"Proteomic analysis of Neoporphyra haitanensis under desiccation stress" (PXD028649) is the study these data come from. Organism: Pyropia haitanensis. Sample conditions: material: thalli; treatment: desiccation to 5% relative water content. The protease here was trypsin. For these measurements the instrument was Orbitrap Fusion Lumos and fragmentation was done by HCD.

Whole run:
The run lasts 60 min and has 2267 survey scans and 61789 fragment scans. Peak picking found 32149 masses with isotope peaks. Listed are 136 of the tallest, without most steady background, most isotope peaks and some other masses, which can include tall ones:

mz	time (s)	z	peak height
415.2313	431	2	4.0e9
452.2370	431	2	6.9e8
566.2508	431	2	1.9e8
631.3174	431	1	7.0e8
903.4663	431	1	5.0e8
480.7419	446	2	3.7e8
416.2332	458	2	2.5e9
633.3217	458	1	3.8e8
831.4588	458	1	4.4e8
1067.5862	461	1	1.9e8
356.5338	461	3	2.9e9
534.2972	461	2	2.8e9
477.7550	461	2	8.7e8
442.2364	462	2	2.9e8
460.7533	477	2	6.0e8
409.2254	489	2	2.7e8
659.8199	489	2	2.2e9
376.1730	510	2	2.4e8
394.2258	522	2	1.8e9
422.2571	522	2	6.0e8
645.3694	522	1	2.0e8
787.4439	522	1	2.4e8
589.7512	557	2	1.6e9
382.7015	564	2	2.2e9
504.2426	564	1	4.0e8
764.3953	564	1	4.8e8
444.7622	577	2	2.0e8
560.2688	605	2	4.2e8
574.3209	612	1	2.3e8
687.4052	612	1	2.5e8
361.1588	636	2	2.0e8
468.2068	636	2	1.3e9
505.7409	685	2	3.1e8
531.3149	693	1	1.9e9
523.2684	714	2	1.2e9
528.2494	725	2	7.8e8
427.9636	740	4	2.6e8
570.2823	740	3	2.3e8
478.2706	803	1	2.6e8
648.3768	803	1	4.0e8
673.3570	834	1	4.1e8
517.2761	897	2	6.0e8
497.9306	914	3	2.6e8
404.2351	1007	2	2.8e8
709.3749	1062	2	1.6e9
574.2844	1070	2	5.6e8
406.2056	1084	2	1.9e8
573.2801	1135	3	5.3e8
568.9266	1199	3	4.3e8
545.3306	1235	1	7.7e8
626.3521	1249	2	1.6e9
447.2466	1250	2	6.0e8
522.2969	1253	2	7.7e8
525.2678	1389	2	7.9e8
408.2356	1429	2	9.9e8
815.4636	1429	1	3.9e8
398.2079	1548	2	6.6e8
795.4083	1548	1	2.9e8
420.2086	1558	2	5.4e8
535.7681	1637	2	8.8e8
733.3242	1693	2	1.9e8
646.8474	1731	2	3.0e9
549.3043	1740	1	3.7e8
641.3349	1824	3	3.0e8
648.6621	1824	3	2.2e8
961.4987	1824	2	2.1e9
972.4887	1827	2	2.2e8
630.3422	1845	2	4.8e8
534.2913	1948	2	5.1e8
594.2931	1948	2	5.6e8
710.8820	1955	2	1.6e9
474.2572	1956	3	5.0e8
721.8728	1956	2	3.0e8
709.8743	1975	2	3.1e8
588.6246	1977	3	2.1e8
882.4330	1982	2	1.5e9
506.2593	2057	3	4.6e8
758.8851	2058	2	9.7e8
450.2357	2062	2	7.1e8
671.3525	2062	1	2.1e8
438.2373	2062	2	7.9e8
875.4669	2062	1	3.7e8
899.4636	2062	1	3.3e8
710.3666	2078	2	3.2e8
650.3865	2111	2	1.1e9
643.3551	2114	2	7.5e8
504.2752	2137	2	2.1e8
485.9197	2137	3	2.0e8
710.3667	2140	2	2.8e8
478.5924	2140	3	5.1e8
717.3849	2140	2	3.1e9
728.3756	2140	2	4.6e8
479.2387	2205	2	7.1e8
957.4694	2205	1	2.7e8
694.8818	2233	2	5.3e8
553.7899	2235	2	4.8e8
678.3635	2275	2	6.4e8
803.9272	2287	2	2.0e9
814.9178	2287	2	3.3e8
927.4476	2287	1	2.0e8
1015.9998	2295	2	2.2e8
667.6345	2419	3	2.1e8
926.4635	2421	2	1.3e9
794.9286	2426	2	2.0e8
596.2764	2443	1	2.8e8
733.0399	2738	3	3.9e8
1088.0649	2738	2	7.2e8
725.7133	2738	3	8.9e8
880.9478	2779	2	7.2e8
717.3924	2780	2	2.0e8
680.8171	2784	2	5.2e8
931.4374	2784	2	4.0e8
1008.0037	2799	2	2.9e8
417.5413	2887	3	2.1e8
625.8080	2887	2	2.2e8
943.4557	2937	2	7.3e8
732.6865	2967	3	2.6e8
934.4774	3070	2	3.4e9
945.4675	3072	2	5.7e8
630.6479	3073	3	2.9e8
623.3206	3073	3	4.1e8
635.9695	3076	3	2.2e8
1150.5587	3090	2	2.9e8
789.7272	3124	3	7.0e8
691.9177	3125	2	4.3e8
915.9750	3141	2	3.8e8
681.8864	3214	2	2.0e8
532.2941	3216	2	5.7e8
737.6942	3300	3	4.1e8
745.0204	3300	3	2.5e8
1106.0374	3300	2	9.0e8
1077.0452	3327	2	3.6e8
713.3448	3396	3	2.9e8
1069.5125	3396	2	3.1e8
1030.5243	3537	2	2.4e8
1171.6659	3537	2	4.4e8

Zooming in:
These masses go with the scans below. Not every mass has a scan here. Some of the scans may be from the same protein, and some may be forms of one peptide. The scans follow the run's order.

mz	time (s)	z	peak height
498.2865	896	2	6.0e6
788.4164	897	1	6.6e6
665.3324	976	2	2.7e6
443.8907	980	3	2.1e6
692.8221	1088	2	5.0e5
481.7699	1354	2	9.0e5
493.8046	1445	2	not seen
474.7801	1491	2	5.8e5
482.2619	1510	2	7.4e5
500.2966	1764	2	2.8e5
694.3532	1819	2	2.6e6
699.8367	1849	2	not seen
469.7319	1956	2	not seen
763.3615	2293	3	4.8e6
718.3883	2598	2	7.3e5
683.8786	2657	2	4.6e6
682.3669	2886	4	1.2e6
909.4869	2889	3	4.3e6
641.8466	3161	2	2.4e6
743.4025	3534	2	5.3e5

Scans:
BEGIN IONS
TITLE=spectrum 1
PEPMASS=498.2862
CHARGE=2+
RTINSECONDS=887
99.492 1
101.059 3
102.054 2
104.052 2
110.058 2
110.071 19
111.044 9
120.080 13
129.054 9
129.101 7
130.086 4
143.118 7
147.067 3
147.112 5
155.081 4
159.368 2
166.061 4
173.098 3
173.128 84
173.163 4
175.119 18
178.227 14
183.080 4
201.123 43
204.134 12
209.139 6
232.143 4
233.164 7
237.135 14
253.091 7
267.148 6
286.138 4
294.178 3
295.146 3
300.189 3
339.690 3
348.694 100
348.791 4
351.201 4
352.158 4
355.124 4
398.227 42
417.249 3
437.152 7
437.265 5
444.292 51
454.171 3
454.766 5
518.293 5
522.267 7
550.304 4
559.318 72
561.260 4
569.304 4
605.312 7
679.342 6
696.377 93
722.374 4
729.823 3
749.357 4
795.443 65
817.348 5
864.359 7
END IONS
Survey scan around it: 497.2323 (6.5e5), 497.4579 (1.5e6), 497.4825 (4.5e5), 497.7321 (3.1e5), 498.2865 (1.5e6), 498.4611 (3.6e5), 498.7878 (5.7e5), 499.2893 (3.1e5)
Best candidate: SIVHDGLVR - 98%
Ions assigned:
y1 175.119
y4 444.292
y5 559.318
y6 696.377
y6++ 348.694
y7 795.443
y7++ 398.227
y8++ 454.766
b2 201.123
b3 300.189
b7 722.374
y6-H2O++ 339.690
a2 173.128
int(VH-CO) 209.139
int(VH) 237.135
int(HD) 253.091
int(DGL) 286.138
int(VHD) 352.158
imm. H 110.071

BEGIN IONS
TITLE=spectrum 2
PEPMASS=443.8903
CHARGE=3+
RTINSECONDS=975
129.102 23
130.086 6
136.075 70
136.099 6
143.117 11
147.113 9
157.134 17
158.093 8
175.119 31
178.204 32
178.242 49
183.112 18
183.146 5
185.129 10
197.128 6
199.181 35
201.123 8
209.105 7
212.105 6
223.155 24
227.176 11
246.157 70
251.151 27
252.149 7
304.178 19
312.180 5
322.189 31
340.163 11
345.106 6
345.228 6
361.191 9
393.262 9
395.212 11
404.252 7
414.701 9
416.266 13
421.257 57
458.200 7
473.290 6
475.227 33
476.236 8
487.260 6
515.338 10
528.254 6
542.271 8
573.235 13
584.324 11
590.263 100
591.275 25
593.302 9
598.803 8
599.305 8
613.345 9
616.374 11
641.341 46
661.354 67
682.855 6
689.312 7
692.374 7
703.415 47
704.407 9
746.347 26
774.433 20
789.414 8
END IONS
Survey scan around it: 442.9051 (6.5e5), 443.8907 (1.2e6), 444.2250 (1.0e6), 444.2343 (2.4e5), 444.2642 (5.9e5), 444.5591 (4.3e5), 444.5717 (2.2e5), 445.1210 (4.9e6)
Best candidate: HIAVYGVDNDAR - 99%
Ions assigned:
y1 175.119
y2 246.157
y4 475.227
y5 590.263
y6 689.312
y7 746.347
b2 251.151
b3 322.189
b4 421.257
b5 584.324
b6 641.341
y1-NH3 158.093
y4-NH3 458.200
y5-NH3 573.235
b3-H2O 304.178
b9-H2O++ 476.236
a2 223.155
a4 393.262
a6 613.345
int(IA-CO) 157.134
int(IA) 185.129
int(DND) 345.106
imm. Y 136.075

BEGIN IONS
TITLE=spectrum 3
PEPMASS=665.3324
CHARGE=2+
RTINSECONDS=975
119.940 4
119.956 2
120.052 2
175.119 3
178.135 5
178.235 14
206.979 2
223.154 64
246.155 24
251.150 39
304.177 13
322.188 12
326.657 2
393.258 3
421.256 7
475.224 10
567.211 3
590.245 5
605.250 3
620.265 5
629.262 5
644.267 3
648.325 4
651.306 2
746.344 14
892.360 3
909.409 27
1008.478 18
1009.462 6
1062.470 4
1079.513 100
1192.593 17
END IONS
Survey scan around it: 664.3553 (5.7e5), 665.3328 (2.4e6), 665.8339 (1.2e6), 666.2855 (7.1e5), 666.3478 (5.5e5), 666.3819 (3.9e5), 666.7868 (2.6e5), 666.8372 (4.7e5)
The same neutral mass as scan 2, at another charge and at about the same time. Recurring here: scan 2's b2, b3, b4, y1, y2, y4 and y7.
Best candidate: HIAVYGVDNDAR - 99%
Ions assigned:
y1 175.119
y2 246.155
y4 475.224
y5 590.245
y7 746.344
y8 909.409
y9 1008.478
y10 1079.513
y11 1192.593
b2 251.150
b3 322.188
b4 421.256
y10-NH3 1062.470
b3-H2O 304.177
a2 223.154
a4 393.258

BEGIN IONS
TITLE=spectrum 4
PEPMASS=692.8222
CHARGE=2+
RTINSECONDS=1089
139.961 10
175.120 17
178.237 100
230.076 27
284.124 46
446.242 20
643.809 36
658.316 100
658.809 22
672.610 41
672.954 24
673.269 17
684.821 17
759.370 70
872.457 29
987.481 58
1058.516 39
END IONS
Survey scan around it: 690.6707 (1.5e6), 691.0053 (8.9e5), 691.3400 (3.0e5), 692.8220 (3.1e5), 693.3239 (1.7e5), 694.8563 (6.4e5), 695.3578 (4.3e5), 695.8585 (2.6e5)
Best candidate: DNPADLTPDEAAR - 99%
Ions assigned:
y1 175.120
y4 446.242
y6 658.316
y7 759.370
y8 872.457
y9 987.481
y10 1058.516
b2 230.076
int(PAD) 284.124

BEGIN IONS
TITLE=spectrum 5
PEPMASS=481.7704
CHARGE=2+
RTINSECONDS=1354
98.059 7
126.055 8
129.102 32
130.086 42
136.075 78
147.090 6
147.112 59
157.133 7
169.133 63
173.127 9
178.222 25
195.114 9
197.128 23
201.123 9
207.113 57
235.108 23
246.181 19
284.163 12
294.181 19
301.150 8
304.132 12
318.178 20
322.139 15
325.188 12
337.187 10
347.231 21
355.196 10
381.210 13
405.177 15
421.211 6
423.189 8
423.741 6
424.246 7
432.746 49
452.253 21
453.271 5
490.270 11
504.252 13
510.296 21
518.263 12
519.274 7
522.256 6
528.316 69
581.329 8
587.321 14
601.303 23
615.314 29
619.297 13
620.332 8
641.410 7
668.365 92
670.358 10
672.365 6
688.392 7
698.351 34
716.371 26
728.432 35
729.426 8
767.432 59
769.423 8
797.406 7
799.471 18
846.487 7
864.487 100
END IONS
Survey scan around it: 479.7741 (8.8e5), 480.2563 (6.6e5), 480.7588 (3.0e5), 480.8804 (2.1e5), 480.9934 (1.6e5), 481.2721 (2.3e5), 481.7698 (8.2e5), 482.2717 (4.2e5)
Best candidate: YASLPLNGK - 99%
Ions assigned:
y1 147.112
y3 318.178
y5 528.316
y7 728.432
y8 799.471
b2 235.108
b3 322.139
y1-H2O 129.102
y1-NH3 130.086
y3-NH3 301.150
b3-H2O 304.132
a2 207.113
int(PLN) 325.188
imm. Y 136.075

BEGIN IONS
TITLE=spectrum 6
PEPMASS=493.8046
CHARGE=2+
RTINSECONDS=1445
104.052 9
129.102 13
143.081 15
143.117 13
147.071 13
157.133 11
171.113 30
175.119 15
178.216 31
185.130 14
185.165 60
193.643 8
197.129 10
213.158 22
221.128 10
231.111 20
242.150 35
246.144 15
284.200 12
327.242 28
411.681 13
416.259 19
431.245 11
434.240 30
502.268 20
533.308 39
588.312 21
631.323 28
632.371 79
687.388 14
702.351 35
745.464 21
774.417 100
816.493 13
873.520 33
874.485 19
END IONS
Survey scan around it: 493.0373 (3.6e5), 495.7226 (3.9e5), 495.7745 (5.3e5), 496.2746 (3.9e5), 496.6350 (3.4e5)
Best candidate: LGAIVVGTTR - 99%
Ions assigned:
y1 175.119
y4 434.240
y5 533.308
y6 632.371
y7 745.464
y8 816.493
y9 873.520
b2 171.113
b3 242.150
a2 143.117
int(AIV) 284.200

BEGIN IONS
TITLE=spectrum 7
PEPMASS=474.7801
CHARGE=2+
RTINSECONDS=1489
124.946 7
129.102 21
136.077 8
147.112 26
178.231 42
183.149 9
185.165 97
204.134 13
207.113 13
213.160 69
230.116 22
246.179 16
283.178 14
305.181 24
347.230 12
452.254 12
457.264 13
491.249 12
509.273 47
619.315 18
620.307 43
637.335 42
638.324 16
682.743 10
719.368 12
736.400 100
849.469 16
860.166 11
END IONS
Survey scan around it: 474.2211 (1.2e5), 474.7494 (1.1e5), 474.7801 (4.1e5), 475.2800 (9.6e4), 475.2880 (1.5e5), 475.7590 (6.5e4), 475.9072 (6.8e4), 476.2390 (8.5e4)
Best candidate: VLVQGFTGK - 99%
Ions assigned:
y1 147.112
y2 204.134
y3 305.181
y4 452.254
y5 509.273
y6 637.335
y7 736.400
b2 213.160
y1-H2O 129.102
y6-H2O 619.315
y6-NH3 620.307
y7-NH3 719.368
a2 185.165

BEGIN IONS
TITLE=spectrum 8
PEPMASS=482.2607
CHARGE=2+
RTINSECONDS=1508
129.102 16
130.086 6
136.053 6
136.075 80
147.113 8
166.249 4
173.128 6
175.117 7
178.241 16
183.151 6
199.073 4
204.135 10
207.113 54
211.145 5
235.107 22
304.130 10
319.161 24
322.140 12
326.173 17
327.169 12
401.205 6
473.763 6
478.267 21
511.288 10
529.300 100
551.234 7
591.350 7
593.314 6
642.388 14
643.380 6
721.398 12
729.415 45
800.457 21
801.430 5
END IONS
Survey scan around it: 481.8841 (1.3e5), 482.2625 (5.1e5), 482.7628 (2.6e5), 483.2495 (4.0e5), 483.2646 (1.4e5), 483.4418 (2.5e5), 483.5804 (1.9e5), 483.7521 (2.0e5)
Compared with scan 5, this peptide measures about 0.98 Da heavier. Recurring here: scan 5's b2, b3 and y1. Moved by the same mass: scan 5's y3 to 319.161, y5 to 529.300, y7 to 729.415, y8 to 800.457.
Best candidate: YASLPLN[+0.9840]GK - 99%
Ions assigned:
y1 147.113
y2 204.135
y3 319.161
y5 529.300
y6 642.388
y7 729.415
y8 800.457
b2 235.107
b3 322.140
y1-H2O 129.102
y1-NH3 130.086
b3-H2O 304.130
a2 207.113
int(LP-CO) 183.151
int(LP) 211.145
int(PLN[+0.9840]) 326.173
imm. Y 136.075

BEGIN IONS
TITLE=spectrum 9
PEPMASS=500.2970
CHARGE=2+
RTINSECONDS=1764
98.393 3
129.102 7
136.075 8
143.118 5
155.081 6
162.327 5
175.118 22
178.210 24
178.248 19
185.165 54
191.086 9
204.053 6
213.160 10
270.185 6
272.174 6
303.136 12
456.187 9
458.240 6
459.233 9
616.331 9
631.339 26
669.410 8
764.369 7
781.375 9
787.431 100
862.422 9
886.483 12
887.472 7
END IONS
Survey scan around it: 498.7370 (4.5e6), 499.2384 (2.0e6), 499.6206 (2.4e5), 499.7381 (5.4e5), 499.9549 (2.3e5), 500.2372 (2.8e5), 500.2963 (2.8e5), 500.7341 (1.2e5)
Best candidate: LVGVEEVVR - 85%
Ions assigned:
y1 175.118
y5 631.339
y7 787.431
b2 213.160
b3 270.185
a2 185.165

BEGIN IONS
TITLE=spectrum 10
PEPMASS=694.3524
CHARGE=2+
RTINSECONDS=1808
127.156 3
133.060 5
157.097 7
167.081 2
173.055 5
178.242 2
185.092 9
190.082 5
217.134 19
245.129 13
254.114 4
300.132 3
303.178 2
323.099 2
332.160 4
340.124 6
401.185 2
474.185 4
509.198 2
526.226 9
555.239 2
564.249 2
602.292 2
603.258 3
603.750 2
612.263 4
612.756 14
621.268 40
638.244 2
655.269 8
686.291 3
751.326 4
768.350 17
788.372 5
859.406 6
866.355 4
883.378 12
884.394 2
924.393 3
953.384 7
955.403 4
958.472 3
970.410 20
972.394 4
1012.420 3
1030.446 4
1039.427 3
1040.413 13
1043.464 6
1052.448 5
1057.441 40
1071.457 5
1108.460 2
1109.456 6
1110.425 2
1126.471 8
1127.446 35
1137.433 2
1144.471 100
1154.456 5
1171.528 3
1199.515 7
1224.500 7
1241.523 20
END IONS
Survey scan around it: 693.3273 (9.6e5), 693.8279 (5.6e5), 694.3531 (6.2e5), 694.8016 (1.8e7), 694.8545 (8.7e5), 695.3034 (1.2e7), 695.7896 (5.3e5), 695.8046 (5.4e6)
Best candidate: ASVTAVAWSPDGAR - 90%
Ions assigned:
y3 303.178
y6 602.292
y7 788.372
y8 859.406
y9 958.472
y4-NH3 401.185

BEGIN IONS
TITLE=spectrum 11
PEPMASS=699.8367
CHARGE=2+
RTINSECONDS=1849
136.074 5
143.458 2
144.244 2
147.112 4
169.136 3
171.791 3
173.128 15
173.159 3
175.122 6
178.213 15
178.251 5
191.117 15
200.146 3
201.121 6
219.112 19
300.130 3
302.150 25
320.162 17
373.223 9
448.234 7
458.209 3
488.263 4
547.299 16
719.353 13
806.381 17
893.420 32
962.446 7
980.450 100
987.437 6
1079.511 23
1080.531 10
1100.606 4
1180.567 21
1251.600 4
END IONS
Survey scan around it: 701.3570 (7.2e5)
Best candidate: FATVSSSGDVSWR - 99%
Ions assigned:
y1 175.122
y3 448.234
y4 547.299
y6 719.353
y7 806.381
y8 893.420
y9 980.450
y10 1079.511
y11 1180.567
y12 1251.600
b2 219.112
b3 320.162
y9-H2O 962.446
b3-H2O 302.150
b5-H2O 488.263
a2 191.117

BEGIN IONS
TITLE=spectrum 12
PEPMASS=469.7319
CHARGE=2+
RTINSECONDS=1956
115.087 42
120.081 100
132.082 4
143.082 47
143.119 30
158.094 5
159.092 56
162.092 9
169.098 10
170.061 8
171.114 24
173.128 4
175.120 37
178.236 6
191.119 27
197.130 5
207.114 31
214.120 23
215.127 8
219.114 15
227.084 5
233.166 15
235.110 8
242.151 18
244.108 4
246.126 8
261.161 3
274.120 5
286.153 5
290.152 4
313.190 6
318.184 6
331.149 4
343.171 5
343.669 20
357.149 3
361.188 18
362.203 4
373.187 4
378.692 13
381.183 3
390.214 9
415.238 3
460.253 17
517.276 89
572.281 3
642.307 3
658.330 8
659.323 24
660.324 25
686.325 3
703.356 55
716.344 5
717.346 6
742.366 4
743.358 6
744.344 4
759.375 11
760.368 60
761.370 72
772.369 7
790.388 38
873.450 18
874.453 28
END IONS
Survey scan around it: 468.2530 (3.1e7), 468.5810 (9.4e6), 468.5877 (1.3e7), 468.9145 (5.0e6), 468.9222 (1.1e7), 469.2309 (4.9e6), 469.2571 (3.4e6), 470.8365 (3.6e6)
Best candidate: FSWGVADR isolated at M+1 - 99%
Ions assigned:
y1 175.120
y3 361.188
y4 460.253
y5 517.276
y6 703.356
y7 790.388
b2 235.110
y1-NH3 158.094
y3-H2O 343.171
y6-NH3 686.325
y6-NH3++ 343.669
a2 207.114
int(VA-CO) 143.119
int(VA) 171.114
int(WG) 244.108
int(SW-CO) 246.126
int(SW) 274.120
imm. F 120.081
imm. W 159.092

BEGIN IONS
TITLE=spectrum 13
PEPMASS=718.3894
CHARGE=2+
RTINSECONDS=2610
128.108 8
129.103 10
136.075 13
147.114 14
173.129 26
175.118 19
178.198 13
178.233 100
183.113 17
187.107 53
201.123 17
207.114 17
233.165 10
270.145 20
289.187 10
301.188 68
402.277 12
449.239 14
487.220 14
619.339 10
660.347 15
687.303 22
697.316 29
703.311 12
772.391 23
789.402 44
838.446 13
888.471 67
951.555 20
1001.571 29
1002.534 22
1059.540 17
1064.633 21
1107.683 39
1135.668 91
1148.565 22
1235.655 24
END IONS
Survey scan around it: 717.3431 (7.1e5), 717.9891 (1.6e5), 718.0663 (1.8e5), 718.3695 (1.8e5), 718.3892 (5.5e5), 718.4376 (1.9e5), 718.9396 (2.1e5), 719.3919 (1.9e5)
Best candidate: VTSFLVEEEIAAK - 99%
Ions assigned:
y1 147.114
y3 289.187
y4 402.277
y6 660.347
y7 789.402
y8 888.471
y9 1001.571
y11 1235.655
b2 201.123
y1-H2O 129.103
b2-H2O 183.113
b3-H2O 270.145
a2 173.129
int(TSFL) 449.239

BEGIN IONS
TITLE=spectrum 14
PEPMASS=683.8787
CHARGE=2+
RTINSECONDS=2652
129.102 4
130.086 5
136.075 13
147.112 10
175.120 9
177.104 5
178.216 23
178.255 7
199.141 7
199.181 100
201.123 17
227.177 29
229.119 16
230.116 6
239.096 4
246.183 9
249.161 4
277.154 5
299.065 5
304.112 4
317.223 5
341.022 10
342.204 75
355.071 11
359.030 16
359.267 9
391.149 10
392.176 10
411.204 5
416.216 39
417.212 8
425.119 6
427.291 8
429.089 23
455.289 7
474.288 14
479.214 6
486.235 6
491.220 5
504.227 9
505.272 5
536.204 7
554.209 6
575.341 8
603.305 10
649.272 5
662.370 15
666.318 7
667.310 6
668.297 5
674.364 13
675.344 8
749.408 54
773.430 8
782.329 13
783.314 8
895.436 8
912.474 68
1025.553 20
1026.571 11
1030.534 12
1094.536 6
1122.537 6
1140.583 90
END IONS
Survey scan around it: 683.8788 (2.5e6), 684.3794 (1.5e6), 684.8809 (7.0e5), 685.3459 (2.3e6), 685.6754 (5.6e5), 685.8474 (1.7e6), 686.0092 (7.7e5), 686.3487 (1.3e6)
Best candidate: LIDLYSSTDIVK - 99%
Ions assigned:
y1 147.112
y2 246.183
y3 359.267
y4 474.288
y5 575.341
y6 662.370
y7 749.408
y8 912.474
y9 1025.553
y10 1140.583
b2 227.177
b3 342.204
b4 455.289
y1-H2O 129.102
y1-NH3 130.086
y8-NH3 895.436
a2 199.181
a4 427.291
int(ID-CO) 201.123
int(ID) 229.119
int(LY-CO) 249.161
int(LY) 277.154
int(SSTD) 391.149
int(DLYS) 479.214
int(IDLY) 505.272
imm. Y 136.075

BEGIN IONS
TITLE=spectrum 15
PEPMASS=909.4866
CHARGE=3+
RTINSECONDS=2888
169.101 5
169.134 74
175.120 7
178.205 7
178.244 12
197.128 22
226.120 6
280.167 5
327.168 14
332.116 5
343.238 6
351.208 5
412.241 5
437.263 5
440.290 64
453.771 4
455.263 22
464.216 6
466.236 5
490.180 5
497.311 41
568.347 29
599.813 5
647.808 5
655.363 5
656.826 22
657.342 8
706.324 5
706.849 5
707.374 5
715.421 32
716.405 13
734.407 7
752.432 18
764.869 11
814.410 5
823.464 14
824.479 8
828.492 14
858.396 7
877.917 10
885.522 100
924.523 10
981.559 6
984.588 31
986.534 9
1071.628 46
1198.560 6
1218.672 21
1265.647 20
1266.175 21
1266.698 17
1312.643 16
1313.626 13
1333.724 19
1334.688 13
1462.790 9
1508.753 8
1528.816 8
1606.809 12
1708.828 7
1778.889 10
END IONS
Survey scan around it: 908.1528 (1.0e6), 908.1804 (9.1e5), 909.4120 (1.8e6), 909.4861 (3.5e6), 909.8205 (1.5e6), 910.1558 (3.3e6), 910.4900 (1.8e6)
Best candidate: PVPAGTKPTVATGSEDFSVGLFAGPPVK - 98%
Ions assigned:
y3 343.238
y4 440.290
y5 497.311
y6 568.347
y7 715.421
y8 828.492
y9 885.522
y10 984.588
y11 1071.628
y12 1218.672
y13 1333.724
y16 1606.809
y18 1778.889
y26++ 1265.647
b2 197.128
b16 1508.753
a2 169.134
int(PAG) 226.120
int(PAGT) 327.168
int(PAGTK) 455.263

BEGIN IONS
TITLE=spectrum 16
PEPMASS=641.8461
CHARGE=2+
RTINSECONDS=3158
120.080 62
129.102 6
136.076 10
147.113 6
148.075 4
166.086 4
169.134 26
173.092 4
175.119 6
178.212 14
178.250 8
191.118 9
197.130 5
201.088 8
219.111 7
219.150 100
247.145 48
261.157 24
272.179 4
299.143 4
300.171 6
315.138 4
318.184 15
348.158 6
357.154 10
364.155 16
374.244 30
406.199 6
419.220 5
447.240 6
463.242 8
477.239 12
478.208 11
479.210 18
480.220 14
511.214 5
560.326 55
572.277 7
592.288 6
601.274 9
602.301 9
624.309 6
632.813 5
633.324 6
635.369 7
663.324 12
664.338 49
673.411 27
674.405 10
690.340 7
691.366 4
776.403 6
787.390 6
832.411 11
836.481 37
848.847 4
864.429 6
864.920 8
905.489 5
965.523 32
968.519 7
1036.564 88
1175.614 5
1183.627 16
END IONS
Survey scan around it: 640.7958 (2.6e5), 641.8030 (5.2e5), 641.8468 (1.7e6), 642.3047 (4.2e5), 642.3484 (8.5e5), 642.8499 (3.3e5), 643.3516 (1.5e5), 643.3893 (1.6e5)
Best candidate: VFAEYIWLGGK - 99%
Ions assigned:
y1 147.113
y3 261.157
y4 374.244
y5 560.326
y6 673.411
y7 836.481
y8 965.523
y9 1036.564
y10 1183.627
b2 247.145
b3 318.184
b3-H2O 300.171
b5-H2O 592.288
a2 219.150
parent-NH3++ 633.324
int(AE-CO) 173.092
int(AE) 201.088
int(FAE) 348.158
int(AEY) 364.155
int(EYI) 406.199
int(YIW) 463.242
int(AEYI) 477.239
imm. F 120.080
imm. Y 136.076

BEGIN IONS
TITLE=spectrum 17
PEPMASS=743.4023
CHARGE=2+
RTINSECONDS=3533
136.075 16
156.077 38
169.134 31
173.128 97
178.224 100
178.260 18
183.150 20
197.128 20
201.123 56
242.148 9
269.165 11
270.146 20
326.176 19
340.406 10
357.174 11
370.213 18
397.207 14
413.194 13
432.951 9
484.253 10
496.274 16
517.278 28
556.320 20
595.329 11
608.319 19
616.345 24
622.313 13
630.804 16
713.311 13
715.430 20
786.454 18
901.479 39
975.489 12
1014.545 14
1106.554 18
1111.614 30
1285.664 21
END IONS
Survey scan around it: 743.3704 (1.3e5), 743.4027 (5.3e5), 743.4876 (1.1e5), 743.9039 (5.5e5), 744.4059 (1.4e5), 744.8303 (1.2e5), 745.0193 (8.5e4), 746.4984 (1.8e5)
Best candidate: SLSSPLDAVVFTLH - 99%
Ions assigned:
y1 156.077
y2 269.165
y3 370.213
y4 517.278
y5 616.345
y7 786.454
y8 901.479
y9 1014.545
y10 1111.614
y10++ 556.320
y12 1285.664
b2 201.123
b3-H2O 270.146
b4-H2O 357.174
a2 173.128
int(PLDA) 397.207
int(PLDAV) 496.274

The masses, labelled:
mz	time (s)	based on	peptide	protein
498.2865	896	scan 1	SIVHDGLVR	Uncharacterized protein (A0ACC3BYE0)
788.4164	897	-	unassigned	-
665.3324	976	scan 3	HIAVYGVDNDAR	Uncharacterized protein (A0ACC3CG87)
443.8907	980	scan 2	HIAVYGVDNDAR	Uncharacterized protein (A0ACC3CG87)
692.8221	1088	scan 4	DNPADLTPDEAAR	Uncharacterized protein (A0ACC3BP46)
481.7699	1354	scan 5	YASLPLNGK	Uncharacterized protein (A0ACC3CG87)
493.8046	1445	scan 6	LGAIVVGTTR	Uncharacterized protein (A0ACC3BP46)
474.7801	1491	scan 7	VLVQGFTGK	Uncharacterized protein (A0ACC3C613)
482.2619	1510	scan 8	YASLPLN[+0.9840]GK	Uncharacterized protein (A0ACC3CG87)
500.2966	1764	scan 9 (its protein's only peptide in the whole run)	LVGVEEVVR	Uncharacterized protein (A0ACC3BUH7) (rests on one peptide)
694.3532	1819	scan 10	ASVTAVAWSPDGAR	Uncharacterized protein (A0ACC3BWL1)
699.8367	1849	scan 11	FATVSSSGDVSWR	Uncharacterized protein (A0ACC3BWL1)
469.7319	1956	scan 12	FSWGVADR isolated at M+1	Uncharacterized protein (A0ACC3CG87)
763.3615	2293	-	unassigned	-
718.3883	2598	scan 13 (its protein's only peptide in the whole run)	VTSFLVEEEIAAK	Uncharacterized protein (A0ACC3C2X3) (rests on one peptide)
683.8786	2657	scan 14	LIDLYSSTDIVK	Uncharacterized protein (A0ACC3C1P2)
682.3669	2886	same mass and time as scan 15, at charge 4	PVPAGTKPTVATGSEDFSVGLFAGPPVK	Uncharacterized protein (A0ACC3BWL1)
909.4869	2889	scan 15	PVPAGTKPTVATGSEDFSVGLFAGPPVK	Uncharacterized protein (A0ACC3BWL1)
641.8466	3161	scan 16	VFAEYIWLGGK	Uncharacterized protein (A0ACC3CG87)
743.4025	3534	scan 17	SLSSPLDAVVFTLH	Uncharacterized protein (A0ACC3BWL1)

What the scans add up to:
- Scans 2, 3, 5, 8, 12 and 16: 4 peptides of Uncharacterized protein (I4F81_011422, A0ACC3CG87, Pyropia yezoensis). These scans cover residues 61-80, 342-353 and 366-373 of its 415 residues.
- Scans 4 and 6: 2 peptides of Uncharacterized protein (I4F81_002100, A0ACC3BP46, Pyropia yezoensis). These scans cover residues 240-252 and 321-330 of its 632 residues.
- Scans 10, 11, 15 and 17: 4 peptides of Uncharacterized protein (I4F81_004665, A0ACC3BWL1, Pyropia yezoensis). These scans cover residues 71-84, 182-209, 264-277 and 512-524 of its 650 residues.